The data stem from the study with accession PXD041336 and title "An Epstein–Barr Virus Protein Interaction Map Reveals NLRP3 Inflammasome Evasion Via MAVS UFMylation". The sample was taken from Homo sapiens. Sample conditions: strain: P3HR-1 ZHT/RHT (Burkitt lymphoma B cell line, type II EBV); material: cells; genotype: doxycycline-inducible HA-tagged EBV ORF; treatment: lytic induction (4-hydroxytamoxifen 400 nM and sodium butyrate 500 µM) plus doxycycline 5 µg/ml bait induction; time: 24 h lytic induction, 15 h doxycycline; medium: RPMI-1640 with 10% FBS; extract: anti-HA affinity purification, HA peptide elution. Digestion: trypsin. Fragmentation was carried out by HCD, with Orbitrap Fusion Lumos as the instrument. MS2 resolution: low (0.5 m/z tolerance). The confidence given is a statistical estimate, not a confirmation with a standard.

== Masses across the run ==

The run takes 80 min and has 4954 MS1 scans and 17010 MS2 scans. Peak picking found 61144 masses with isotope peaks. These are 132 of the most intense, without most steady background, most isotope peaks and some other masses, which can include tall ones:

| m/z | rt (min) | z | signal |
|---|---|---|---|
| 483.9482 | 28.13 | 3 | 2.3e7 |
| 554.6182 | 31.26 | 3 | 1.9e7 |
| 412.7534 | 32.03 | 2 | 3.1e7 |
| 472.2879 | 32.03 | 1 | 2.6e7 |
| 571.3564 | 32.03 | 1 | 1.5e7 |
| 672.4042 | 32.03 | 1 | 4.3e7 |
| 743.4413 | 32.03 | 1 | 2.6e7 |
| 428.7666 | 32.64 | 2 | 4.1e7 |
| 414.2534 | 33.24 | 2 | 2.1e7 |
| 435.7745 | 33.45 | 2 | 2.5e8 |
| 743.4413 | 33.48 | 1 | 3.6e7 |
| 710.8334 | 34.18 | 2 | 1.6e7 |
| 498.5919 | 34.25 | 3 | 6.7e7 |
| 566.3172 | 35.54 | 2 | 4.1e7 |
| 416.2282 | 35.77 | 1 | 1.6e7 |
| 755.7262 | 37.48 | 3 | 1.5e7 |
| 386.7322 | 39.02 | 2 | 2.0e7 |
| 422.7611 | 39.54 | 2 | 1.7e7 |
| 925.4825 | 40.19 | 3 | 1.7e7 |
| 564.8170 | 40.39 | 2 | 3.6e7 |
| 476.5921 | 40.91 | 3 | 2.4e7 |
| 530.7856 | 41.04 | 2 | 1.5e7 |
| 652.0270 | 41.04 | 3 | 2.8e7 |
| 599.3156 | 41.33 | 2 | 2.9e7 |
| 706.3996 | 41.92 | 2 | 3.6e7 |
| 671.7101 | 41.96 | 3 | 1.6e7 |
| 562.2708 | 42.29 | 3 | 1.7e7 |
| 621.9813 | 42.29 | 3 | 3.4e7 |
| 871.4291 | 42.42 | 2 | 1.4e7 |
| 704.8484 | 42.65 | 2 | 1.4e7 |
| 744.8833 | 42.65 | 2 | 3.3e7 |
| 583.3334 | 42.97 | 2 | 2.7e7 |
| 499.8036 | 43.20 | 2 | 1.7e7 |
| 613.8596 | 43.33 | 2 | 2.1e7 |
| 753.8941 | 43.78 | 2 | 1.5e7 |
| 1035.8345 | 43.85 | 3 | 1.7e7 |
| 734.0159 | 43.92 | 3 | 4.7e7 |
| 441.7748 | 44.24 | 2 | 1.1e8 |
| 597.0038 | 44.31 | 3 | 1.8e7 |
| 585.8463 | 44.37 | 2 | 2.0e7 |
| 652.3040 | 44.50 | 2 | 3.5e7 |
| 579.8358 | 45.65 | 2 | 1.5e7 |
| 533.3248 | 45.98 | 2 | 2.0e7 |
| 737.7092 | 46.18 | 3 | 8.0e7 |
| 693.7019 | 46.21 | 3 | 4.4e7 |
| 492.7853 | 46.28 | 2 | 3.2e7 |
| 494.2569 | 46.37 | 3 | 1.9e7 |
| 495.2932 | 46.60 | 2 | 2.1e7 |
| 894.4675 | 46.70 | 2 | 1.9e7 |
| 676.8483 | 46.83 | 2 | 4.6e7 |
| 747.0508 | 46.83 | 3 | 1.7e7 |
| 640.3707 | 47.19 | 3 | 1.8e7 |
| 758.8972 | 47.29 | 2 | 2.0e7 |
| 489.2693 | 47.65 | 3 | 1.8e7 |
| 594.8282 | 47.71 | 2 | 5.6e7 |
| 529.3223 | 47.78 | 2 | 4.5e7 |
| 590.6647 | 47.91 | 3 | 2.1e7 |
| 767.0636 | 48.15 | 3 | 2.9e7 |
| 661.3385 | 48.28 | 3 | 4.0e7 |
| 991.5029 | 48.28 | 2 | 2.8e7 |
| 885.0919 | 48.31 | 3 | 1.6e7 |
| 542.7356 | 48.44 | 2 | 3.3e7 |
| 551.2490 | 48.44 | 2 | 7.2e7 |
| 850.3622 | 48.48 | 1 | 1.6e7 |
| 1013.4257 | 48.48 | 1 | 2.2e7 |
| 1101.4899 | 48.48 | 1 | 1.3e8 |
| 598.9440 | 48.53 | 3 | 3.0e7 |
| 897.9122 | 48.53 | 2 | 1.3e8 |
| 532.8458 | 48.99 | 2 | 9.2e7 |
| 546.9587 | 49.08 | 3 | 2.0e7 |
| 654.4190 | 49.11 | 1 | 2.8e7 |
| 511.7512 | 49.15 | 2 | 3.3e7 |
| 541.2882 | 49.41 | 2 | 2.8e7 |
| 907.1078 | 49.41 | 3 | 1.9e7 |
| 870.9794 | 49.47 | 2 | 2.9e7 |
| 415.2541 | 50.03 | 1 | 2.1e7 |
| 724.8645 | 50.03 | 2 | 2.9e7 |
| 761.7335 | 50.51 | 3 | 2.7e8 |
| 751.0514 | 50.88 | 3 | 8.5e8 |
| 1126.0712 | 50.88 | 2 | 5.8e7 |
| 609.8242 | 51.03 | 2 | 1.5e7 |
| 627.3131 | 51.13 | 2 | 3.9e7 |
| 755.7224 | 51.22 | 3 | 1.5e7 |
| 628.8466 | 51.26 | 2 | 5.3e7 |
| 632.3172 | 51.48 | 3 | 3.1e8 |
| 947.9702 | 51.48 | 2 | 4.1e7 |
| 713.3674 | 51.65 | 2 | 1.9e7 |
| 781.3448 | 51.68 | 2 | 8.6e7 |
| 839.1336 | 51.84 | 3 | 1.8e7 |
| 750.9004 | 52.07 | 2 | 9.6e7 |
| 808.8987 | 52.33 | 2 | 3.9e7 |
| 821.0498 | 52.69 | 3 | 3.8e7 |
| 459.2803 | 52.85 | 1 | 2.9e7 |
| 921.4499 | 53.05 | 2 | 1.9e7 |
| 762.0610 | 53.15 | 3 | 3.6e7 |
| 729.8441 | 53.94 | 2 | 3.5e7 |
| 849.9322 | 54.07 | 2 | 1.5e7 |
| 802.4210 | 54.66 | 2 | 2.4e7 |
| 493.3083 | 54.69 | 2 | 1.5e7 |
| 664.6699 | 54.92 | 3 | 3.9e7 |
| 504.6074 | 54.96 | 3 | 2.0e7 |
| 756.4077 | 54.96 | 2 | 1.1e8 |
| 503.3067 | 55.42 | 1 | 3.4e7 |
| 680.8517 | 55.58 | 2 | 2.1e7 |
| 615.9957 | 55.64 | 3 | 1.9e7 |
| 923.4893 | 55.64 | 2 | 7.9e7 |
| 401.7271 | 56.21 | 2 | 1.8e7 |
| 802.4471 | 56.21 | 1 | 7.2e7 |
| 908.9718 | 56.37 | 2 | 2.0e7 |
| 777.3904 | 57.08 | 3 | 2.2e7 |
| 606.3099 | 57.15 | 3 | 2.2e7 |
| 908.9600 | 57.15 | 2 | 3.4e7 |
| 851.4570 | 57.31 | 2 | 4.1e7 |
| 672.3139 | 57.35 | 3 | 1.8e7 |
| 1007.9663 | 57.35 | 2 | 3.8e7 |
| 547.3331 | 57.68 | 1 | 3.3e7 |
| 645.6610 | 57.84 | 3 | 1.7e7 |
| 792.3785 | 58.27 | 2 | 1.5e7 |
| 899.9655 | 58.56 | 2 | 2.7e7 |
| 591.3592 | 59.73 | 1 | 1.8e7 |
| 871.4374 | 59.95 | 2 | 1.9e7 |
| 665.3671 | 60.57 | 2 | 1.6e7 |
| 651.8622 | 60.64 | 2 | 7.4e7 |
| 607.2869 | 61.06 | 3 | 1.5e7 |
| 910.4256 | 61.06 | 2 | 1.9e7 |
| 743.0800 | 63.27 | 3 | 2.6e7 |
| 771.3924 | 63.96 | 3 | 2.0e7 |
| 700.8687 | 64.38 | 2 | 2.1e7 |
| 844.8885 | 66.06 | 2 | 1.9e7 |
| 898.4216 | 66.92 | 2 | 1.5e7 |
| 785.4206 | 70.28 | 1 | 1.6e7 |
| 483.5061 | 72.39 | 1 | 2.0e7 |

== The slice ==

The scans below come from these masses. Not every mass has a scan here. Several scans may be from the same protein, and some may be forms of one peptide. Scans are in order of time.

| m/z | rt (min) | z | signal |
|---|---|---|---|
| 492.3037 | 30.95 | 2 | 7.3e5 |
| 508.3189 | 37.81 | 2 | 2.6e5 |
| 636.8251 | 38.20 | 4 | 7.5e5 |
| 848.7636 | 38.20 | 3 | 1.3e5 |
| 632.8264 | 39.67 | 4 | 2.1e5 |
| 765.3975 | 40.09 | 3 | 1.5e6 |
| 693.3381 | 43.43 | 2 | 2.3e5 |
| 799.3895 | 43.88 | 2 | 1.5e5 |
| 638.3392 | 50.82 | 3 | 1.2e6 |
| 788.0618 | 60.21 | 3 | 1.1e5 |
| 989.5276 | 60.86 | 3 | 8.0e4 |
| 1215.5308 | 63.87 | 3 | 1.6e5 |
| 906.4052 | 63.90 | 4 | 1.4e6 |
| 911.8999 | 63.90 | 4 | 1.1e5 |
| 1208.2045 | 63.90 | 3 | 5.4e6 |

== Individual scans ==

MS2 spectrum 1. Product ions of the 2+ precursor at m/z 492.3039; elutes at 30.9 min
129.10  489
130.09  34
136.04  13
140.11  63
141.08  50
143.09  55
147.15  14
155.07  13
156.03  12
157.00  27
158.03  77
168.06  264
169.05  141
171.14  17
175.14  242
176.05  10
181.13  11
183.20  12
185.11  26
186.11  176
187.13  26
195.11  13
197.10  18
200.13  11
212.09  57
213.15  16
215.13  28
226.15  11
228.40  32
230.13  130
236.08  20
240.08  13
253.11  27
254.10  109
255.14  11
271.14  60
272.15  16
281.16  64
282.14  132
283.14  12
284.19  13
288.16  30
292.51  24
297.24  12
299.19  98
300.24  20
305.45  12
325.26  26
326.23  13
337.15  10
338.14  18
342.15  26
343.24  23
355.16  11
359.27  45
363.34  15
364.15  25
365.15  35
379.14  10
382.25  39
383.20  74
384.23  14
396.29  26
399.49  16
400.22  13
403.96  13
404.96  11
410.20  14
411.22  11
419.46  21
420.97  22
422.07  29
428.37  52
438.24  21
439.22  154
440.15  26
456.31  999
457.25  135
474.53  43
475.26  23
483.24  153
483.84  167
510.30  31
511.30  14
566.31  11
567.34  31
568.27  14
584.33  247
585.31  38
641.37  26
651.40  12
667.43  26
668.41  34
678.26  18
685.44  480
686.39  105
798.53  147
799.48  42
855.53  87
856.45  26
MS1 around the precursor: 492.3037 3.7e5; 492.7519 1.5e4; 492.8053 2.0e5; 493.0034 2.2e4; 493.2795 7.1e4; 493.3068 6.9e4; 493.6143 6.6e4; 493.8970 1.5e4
Marked peaks:
b4+	456.31
y1+	175.14
b4-NH3+ or y4-H2O+	439.22
precursor-H2O++	483.24
y8+	855.53
y1-NH3+	158.03
y2-H2O+	271.14
y6+	641.37
y8+ isotope	856.45
b3-H2O+	325.26
b4-H2O+	438.24
Peptide call: KITLAAPNR
Confidence: 60%
Could also be: KTILAAPNR (prob. 30%)

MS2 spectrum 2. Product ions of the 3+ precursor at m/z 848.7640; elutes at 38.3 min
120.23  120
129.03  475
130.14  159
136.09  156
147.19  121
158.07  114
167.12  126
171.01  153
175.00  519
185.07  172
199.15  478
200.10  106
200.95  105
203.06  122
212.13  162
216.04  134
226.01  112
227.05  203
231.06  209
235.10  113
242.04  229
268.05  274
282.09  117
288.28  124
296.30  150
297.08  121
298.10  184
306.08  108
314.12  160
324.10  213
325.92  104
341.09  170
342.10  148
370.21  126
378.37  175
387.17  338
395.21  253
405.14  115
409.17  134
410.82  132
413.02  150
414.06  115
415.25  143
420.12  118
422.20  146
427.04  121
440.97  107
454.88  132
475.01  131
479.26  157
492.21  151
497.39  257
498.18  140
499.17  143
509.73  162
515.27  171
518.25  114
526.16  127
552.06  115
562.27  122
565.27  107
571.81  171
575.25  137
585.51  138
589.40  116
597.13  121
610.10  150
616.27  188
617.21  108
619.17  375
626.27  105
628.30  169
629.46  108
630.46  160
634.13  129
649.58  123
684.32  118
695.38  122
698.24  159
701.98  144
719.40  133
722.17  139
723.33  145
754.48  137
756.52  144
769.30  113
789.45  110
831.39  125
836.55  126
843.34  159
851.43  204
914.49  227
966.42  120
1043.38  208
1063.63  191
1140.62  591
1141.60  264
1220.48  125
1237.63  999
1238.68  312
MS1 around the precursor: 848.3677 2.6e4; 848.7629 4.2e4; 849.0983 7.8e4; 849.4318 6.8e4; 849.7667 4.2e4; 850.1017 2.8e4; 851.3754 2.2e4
Marked peaks:
y11+	1237.63
y10+	1140.62
y1+	175.00
y11++	619.17
y3+	387.17
y11+ isotope	1238.68
y10+ isotope	1141.60
y8+	914.49
b2+	231.06
b16++	851.43
b5-H2O+	616.27
y4+	515.27
y5+	628.30
y6+	756.52
a8+	831.39
a2+	203.06
y1-NH3+	158.07
Peptide call: TEM(ox)KQGAPTSFLPPEASQLKPDR
Confidence: 99%

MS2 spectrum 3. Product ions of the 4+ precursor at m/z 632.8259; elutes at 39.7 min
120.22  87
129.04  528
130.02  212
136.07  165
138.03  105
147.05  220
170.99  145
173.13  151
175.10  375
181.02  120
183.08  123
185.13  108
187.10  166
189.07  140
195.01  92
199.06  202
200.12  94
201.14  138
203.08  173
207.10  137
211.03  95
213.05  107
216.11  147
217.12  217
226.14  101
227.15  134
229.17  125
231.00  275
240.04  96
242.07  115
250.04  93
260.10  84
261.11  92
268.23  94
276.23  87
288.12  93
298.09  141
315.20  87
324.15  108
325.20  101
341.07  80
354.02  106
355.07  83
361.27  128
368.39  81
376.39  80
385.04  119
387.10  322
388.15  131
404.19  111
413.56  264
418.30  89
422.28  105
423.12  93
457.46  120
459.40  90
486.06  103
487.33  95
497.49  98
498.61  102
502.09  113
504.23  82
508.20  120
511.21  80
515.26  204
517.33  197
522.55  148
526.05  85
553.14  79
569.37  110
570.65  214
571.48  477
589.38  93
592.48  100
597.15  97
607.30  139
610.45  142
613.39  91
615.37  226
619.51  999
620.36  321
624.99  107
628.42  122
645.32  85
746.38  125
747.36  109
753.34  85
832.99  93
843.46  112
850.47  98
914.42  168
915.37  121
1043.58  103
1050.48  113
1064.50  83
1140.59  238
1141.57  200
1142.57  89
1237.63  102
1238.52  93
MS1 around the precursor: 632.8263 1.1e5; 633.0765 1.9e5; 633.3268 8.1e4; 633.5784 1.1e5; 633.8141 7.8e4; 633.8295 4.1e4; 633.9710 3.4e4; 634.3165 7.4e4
Against scan 2, the neutral mass is about 16.00 Da lighter. The peaks in common include scan 2's b2+, y1+, y3+, y4+, y8+, y10+, y11+ and y11++.
Marked peaks:
y11++	619.51
y1+	175.10
y3+	387.10
b2+	231.00
y10+	1140.59
y4+	515.26
y10+ isotope	1141.57
a2+	203.08
y8+	914.42
b7+	746.38
y8+ isotope	915.37
b2-H2O+	213.05
b8++ or y7++	422.28
y9+	1043.58
y11+	1237.63
y11+ isotope	1238.52
Peptide call: TEMKQGAPTSFLPPEASQLKPDR
Confidence: 99%

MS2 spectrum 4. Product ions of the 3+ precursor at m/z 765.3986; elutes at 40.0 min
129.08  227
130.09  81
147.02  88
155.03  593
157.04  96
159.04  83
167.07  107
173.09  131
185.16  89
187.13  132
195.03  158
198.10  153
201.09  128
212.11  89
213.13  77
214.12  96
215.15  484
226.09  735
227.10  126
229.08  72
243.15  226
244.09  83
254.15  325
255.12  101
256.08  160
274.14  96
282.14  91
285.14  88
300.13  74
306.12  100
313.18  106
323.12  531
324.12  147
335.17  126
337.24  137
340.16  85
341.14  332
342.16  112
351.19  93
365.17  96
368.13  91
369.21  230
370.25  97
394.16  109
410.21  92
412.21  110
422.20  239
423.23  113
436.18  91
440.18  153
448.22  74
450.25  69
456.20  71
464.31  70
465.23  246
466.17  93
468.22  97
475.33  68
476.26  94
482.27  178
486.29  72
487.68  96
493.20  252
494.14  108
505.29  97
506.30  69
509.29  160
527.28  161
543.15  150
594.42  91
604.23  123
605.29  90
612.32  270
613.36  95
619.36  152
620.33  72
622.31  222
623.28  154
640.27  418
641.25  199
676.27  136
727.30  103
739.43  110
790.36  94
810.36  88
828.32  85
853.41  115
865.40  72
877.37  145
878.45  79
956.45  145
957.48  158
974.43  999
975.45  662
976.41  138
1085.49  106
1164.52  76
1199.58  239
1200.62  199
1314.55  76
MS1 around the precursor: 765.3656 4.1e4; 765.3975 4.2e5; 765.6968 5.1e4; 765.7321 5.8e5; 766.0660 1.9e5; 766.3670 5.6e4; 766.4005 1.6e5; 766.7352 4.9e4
Marked peaks:
y2-H2O+ or b2-NH3+	226.09
a2+	215.15
b11++	640.27
y6++	341.14
y4-NH3+	493.20
y1-H2O+	129.08
b2+	243.15
b8+ or b17++	957.48
y4-NH3+ isotope	494.14
b9+	1085.49
y1+	147.02
Peptide call: QNKVFPQDKGHHPTLGEHPK
Confidence: 55%

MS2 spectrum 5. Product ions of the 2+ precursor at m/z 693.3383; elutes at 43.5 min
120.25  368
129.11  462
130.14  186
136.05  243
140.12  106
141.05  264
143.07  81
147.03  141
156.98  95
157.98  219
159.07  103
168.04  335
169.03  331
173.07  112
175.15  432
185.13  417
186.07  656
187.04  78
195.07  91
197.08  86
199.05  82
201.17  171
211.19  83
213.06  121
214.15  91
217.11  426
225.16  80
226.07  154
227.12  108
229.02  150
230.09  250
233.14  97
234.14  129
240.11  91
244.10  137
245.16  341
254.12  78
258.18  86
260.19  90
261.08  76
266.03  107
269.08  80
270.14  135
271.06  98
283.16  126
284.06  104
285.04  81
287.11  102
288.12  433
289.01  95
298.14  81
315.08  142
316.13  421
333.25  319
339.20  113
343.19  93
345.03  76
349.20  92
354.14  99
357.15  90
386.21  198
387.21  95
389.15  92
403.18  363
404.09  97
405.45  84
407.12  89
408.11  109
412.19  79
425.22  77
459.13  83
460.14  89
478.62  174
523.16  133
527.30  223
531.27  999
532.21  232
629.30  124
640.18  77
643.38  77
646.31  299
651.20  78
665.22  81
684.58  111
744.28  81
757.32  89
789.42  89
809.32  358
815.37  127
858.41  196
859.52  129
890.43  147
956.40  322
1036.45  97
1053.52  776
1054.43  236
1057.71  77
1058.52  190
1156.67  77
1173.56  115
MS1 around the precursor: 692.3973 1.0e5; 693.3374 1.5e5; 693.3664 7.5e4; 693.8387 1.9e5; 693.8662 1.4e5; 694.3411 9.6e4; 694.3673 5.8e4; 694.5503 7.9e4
Marked peaks:
y4+	531.27
y8+	1053.52
b2+	186.07
y2-H2O+	288.12
y1+	175.15
b3-NH3+	316.13
immonium F	120.25
y3+	403.18
y6+	809.32
b2-H2O+	168.04
y7+	956.40
b3+	333.25
y5+	646.31
immonium Y	136.05
y8+ isotope	1054.43
y4+ isotope	532.21
y8++	527.30
a2+ or y1-NH3+	157.98
y3-NH3+	386.21
b3-H2O+	315.08
y5-NH3+ or y10++	629.30
precursor-H2O++	684.58
y8-NH3+	1036.45
y3+ isotope	404.09
b4-H2O+	412.19
Peptide call: QGFPFYDKPMR
Confidence: 99%

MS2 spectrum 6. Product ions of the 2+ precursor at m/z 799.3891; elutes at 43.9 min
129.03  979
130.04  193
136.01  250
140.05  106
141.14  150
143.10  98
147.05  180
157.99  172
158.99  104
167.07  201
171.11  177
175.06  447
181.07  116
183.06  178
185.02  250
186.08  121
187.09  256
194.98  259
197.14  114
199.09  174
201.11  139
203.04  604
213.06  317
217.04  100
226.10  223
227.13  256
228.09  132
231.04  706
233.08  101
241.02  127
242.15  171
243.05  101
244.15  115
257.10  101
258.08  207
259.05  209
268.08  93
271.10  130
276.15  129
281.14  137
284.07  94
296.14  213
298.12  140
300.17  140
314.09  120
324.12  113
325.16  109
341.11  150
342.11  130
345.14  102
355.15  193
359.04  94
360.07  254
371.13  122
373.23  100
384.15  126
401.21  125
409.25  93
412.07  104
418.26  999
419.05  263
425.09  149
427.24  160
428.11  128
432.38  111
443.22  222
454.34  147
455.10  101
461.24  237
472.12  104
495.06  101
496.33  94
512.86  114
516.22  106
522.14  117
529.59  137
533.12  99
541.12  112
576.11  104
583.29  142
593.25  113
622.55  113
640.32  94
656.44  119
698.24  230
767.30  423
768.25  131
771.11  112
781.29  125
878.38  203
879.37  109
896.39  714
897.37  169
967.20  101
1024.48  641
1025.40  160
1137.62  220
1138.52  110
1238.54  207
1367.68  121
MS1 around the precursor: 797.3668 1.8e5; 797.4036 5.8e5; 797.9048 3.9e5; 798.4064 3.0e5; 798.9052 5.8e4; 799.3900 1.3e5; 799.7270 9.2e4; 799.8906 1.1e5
Marked peaks:
y4+	418.26
y8+	896.39
b2+	231.04
y9+	1024.48
a2+	203.04
y1+	175.06
y7+	767.30
b2-H2O+	213.06
b3+	360.07
b4+	461.24
b4-H2O+	443.22
y10+	1137.62
y11+	1238.54
y8-H2O+	878.38
y8+ isotope	897.37
y9+ isotope	1025.40
y7+ isotope	768.25
y7++	384.15
y4-NH3+	401.21
y12+	1367.68
y9++	512.86
y10+ isotope	1138.52
y5-NH3+	516.22
y2-NH3+	257.10
Peptide call: TEETLKESFDGSVR
Confidence: 99%

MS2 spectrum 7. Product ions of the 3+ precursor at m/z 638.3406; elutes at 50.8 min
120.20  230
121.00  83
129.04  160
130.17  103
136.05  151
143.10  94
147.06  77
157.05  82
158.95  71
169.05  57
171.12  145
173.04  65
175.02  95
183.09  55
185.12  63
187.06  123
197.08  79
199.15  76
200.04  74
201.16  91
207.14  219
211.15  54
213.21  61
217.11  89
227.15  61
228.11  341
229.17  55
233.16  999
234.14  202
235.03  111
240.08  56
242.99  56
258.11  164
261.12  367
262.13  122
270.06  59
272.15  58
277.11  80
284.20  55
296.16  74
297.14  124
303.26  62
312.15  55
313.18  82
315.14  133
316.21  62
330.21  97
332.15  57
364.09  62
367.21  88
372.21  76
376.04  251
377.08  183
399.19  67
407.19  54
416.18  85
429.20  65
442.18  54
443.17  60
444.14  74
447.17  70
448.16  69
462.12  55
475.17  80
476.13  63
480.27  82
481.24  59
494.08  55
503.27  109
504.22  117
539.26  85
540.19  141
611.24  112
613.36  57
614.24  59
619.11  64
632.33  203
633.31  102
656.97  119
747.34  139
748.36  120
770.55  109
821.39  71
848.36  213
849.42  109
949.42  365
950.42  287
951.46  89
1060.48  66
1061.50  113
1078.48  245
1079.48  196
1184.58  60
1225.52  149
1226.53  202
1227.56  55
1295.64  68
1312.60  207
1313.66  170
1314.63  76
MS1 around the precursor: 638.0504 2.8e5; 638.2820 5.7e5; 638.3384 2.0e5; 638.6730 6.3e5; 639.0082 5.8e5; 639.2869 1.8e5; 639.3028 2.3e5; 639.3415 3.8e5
Marked peaks:
b10+	1078.48
b12+	1312.60
b10+ isotope	1079.48
b12+ isotope	1313.66
y1-H2O+	129.04
b10++	540.19
b12++	656.97
b2+	201.16
b4-H2O+	367.21
y9++	539.26
y1+	147.06
b3-H2O+	296.16
b10-H2O+	1060.48
a2+	173.04
b2-H2O+	183.09
Peptide call: EALAEHADLKSM(ox)VELIK
Confidence: 98%

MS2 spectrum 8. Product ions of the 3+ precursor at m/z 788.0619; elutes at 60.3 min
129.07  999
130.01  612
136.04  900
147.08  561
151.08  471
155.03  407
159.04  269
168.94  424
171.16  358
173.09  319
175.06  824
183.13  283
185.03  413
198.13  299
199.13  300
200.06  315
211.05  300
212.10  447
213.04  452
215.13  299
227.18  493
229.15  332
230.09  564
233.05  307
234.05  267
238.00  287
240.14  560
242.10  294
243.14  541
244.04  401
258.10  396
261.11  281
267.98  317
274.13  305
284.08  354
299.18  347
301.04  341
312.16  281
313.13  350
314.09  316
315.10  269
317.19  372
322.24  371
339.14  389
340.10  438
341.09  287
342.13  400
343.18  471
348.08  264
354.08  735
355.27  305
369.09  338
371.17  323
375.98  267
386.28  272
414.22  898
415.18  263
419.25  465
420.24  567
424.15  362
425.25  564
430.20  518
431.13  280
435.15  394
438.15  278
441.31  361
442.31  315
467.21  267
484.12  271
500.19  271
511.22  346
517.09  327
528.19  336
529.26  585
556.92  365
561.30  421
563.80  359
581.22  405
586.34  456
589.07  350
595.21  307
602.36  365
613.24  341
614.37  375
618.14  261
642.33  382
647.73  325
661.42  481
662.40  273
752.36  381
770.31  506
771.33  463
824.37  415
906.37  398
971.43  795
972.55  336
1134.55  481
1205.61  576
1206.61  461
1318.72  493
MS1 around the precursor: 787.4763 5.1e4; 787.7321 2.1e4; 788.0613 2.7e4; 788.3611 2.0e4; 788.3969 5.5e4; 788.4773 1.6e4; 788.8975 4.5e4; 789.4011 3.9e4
Marked peaks:
b11++	529.26
y1+	147.08
b2+	227.18
b13+	1318.72
y6+	586.34
b12++	602.36
b4+	441.31
a2+	199.13
a3+	312.16
Peptide call: LILTDSGSAPTFDDEDVAPLSAK
Confidence: 80%

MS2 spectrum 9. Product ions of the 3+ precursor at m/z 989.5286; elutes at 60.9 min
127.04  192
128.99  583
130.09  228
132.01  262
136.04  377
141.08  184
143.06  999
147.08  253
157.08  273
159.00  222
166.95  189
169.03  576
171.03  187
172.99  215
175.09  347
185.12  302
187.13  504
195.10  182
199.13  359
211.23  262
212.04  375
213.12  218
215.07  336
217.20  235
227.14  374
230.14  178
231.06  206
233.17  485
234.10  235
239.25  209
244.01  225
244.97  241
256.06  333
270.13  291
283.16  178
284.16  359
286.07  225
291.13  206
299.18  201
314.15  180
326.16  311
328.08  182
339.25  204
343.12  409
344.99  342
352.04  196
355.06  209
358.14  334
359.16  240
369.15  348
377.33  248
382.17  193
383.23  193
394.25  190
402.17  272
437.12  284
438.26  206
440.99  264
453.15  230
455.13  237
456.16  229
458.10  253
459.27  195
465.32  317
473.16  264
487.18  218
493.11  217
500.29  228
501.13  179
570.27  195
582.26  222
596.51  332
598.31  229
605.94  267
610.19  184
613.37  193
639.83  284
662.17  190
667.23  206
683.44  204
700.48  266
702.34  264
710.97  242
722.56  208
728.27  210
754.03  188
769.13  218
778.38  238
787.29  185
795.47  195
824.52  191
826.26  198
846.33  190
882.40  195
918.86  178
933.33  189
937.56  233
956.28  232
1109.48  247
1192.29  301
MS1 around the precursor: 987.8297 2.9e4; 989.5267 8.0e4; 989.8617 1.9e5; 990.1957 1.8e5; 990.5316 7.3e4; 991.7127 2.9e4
Marked peaks: none
Peptide call: none found

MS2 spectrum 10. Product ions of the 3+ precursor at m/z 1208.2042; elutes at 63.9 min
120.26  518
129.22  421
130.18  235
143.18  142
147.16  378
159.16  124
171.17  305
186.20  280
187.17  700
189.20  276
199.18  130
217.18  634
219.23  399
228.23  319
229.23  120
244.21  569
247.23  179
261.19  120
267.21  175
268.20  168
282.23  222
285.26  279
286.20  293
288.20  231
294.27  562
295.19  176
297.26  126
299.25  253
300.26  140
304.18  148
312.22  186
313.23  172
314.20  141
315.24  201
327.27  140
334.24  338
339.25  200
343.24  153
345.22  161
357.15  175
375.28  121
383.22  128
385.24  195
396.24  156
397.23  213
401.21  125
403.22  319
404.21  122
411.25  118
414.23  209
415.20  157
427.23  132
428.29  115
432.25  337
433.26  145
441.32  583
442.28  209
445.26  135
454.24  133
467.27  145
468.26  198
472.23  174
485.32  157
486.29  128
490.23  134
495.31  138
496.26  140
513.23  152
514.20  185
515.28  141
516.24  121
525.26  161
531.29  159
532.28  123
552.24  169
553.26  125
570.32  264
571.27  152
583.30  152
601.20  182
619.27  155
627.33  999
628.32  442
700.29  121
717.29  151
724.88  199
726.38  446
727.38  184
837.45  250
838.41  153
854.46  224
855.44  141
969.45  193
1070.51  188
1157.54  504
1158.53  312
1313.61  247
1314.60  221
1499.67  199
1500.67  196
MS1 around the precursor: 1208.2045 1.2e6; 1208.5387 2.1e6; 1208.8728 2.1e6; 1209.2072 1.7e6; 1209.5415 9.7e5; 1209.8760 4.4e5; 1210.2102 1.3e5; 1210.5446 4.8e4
Marked peaks:
y5+	627.33
b2+	217.18
y3+	441.32
y2+	294.27
immonium F	120.26
y10+	1157.54
y6+	726.38
y5+ isotope	628.32
y1-H2O+	129.22
y1+	147.16
b4+	403.22
y10+ isotope	1158.53
a2+	189.20
y4+	570.32
y7-NH3+	837.45
y12+	1313.61
b3+	288.20
y7+	854.46
y12+ isotope	1314.60
y3+ isotope	442.28
y14+	1499.67
y14+ isotope	1500.67
y8+	969.45
y9+	1070.51
y6+ isotope	727.38
b5-H2O+	472.23
y8++	485.32
b6+	619.27
y7-NH3+ isotope	838.41
y7+ isotope	855.44
b5+	490.23
b4+ isotope	404.21
Peptide call: TDADSESDNSDNNTIFVQGLGEGVSTDQVGEFFK
Confidence: 99%

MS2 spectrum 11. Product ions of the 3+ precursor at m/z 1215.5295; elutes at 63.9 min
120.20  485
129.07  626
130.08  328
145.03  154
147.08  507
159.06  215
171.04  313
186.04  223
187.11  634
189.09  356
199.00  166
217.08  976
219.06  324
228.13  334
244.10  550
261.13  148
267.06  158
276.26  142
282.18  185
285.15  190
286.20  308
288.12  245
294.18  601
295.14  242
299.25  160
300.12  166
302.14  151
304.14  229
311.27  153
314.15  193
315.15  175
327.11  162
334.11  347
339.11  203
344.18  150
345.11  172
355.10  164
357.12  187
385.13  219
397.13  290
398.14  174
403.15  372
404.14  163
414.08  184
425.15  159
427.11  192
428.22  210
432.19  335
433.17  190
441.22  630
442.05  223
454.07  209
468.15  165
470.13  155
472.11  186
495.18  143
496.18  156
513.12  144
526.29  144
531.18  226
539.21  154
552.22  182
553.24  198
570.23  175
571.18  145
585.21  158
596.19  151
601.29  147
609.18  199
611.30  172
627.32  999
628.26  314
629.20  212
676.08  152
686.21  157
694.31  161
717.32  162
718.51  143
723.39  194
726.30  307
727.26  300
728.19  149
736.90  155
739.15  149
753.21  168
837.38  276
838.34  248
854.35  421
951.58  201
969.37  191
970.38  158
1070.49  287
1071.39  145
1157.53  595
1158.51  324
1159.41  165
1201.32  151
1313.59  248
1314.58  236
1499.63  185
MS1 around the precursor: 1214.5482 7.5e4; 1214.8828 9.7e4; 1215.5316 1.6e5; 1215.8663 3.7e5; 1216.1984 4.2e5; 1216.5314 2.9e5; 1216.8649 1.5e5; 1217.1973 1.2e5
Against scan 10, the neutral mass is about 21.98 Da heavier. Recurring here: that scan's y5+, y6+, y7+, y8+, y9+, y10+, y12+ and y14+.
Marked peaks:
y5+	627.32
b2+	217.08
y3+	441.22
y1-H2O+	129.07
y2+	294.18
y10+	1157.53
y1+	147.08
immonium F	120.20
y7+	854.35
b4+	403.15
a2+	189.09
y10+ isotope	1158.51
y5+ isotope	628.26
y6+	726.30
y9+	1070.49
y7-NH3+	837.38
y12+	1313.59
b3+	288.12
y12+ isotope	1314.58
y3+ isotope	442.05
b4-H2O+	385.13
y4-NH3+	553.24
y5++	314.15
y8+	969.37
b5-H2O+	472.11
y14+	1499.63
y4-H2O+	552.22
y4+	570.23
b2-H2O+	199.00
y9+ isotope	1071.39
Peptide call: TDADSESDNSDNNTIFVQGLGEGVSTDQVGEFFK, carrying a sodium ion in place of a proton (+21.982 Da) at an undetermined site
Confidence: 90%

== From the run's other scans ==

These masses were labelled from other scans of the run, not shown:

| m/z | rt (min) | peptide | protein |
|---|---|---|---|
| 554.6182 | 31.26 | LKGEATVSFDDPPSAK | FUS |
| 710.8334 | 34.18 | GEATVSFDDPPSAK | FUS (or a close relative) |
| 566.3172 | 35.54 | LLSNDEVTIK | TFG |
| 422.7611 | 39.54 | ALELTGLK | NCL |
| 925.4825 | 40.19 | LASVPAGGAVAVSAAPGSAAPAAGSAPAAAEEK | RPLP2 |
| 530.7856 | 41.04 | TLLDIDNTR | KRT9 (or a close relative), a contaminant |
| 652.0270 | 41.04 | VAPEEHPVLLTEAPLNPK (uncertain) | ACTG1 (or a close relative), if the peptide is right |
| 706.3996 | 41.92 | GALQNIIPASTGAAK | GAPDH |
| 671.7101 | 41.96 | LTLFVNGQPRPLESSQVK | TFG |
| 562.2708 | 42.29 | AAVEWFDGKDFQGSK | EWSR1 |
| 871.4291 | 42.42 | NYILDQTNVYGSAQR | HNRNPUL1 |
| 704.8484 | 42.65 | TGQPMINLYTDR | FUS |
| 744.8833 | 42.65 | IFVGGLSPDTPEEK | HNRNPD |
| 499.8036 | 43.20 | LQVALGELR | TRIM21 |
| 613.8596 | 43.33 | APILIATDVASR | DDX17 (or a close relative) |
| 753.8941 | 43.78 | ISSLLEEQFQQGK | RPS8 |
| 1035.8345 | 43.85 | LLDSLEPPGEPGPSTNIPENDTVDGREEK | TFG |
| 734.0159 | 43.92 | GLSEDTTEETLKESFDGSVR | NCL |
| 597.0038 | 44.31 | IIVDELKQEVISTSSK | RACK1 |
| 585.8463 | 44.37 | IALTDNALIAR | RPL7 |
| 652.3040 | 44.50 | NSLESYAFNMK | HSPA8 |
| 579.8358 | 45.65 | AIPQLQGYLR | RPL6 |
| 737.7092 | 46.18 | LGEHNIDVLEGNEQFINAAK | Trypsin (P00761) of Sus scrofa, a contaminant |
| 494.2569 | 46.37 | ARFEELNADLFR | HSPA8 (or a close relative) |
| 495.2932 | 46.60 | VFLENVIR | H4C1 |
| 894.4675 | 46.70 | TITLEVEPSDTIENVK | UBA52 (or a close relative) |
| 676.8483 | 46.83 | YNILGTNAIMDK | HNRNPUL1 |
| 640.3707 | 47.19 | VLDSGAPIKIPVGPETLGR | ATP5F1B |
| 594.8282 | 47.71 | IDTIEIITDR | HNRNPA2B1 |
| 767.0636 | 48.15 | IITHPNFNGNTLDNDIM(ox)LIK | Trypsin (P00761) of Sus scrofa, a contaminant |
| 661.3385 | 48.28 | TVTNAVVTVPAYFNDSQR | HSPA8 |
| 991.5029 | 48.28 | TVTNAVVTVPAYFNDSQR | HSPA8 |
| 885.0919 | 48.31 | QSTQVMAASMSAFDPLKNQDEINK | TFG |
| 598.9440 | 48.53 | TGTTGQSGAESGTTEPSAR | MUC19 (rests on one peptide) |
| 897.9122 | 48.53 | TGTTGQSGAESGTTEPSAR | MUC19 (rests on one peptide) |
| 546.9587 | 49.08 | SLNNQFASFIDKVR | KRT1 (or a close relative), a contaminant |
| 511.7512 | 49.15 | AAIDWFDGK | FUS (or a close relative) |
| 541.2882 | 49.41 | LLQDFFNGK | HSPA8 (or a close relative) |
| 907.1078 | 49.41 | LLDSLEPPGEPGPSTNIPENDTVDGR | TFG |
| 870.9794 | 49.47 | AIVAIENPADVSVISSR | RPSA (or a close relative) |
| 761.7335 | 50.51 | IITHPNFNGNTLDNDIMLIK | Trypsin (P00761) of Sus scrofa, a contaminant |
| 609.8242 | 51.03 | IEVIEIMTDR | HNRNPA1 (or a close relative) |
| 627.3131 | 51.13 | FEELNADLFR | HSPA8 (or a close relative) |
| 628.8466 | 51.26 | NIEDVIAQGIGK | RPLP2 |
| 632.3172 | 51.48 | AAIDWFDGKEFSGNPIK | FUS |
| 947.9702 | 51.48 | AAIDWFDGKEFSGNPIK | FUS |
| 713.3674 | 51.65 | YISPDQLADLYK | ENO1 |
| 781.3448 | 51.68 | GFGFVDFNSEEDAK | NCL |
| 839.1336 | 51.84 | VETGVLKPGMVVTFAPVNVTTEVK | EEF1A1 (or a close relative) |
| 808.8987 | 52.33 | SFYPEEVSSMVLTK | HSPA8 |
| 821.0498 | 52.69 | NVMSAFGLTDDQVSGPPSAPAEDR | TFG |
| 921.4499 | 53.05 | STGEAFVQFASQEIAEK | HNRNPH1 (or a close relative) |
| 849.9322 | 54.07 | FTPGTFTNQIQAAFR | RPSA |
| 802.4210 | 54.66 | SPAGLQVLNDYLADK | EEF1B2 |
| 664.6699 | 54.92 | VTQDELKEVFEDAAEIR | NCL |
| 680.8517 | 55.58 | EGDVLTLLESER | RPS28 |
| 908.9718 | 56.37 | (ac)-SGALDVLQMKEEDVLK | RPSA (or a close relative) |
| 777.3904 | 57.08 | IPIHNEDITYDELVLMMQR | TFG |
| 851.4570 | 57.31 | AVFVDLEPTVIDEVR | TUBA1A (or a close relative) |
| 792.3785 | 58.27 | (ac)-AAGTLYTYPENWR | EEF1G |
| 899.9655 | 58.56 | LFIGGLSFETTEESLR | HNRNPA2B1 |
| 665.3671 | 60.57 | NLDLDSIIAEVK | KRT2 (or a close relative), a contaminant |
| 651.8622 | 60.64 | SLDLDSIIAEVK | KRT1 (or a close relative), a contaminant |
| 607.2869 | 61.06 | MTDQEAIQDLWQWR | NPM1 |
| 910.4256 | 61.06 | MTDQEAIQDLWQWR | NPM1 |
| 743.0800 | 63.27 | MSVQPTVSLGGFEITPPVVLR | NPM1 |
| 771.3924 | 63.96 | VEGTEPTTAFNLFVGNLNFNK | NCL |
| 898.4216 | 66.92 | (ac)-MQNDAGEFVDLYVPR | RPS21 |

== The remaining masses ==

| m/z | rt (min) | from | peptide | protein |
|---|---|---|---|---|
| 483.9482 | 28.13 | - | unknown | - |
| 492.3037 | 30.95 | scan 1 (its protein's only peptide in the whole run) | KITLAAPNR (uncertain) | DGKK, if the peptide is right (rests on one peptide) |
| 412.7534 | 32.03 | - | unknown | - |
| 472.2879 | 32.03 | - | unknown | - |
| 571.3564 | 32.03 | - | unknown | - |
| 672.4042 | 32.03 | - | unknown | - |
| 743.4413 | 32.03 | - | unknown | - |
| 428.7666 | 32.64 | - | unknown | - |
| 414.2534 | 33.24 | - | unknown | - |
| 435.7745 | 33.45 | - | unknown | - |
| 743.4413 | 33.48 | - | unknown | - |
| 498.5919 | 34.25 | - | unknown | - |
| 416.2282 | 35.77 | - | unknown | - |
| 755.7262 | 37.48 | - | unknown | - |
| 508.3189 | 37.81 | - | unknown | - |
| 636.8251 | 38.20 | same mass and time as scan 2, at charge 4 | TEM(ox)KQGAPTSFLPPEASQLKPDR | HNRNPUL1 |
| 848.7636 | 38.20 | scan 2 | TEM(ox)KQGAPTSFLPPEASQLKPDR | HNRNPUL1 |
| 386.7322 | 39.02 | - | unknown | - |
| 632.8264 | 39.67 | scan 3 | TEMKQGAPTSFLPPEASQLKPDR | HNRNPUL1 |
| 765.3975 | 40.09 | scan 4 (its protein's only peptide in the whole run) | QNKVFPQDKGHHPTLGEHPK (uncertain) | EOGT, if the peptide is right (rests on one peptide) |
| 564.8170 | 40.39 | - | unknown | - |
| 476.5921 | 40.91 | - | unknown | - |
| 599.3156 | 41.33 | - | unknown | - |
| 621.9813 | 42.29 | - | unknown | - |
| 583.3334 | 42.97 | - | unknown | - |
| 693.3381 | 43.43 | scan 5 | QGFPFYDKPMR | SNRPA |
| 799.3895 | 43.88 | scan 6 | TEETLKESFDGSVR | NCL |
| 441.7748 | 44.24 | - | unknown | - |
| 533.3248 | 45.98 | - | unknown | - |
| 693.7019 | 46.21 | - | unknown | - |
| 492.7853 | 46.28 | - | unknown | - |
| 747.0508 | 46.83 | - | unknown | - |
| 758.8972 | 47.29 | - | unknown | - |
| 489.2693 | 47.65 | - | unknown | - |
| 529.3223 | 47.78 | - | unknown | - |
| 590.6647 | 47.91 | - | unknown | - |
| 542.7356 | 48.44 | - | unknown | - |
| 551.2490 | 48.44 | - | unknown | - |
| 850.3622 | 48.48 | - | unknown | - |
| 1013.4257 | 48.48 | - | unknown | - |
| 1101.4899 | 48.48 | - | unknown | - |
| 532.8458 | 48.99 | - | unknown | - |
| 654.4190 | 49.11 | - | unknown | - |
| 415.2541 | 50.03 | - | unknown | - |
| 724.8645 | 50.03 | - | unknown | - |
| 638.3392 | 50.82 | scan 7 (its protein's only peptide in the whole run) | EALAEHADLKSM(ox)VELIK | HIPK4 (rests on one peptide) |
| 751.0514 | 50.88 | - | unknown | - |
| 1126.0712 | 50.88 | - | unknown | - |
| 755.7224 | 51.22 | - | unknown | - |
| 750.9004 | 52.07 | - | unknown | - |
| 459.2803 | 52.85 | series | probably a PEG-type polymer or detergent, in a series with steps of C2H4O | - |
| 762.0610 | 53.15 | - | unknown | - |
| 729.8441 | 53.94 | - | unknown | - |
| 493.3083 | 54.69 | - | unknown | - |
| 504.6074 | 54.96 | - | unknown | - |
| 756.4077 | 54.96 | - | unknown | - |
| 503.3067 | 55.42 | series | probably a PEG-type polymer or detergent, in a series with steps of C2H4O | - |
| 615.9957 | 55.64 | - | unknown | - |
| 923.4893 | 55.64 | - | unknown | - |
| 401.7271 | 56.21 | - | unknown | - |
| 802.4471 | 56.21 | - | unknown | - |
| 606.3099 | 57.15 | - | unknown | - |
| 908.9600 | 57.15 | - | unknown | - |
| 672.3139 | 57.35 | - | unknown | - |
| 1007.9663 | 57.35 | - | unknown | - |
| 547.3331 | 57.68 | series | probably a PEG-type polymer or detergent, in a series with steps of C2H4O | - |
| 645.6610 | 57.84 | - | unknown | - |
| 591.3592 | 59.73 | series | probably a PEG-type polymer or detergent, in a series with steps of C2H4O | - |
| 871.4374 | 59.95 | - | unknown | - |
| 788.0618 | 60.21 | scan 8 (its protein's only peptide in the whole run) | LILTDSGSAPTFDDEDVAPLSAK (uncertain) | FAM193A, if the peptide is right (rests on one peptide) |
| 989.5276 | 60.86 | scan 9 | unknown | - |
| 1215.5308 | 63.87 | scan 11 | TDADSESDNSDNNTIFVQGLGEGVSTDQVGEFFK with a sodium ion in place of a proton (+21.982 Da); the site is not settled | TAF15 |
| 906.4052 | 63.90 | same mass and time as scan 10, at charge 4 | TDADSESDNSDNNTIFVQGLGEGVSTDQVGEFFK | TAF15 |
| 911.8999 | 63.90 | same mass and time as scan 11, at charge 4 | TDADSESDNSDNNTIFVQGLGEGVSTDQVGEFFK + a sodium ion in place of a proton (+21.982 Da) (site open) | TAF15 |
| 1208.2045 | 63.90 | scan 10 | TDADSESDNSDNNTIFVQGLGEGVSTDQVGEFFK | TAF15 |
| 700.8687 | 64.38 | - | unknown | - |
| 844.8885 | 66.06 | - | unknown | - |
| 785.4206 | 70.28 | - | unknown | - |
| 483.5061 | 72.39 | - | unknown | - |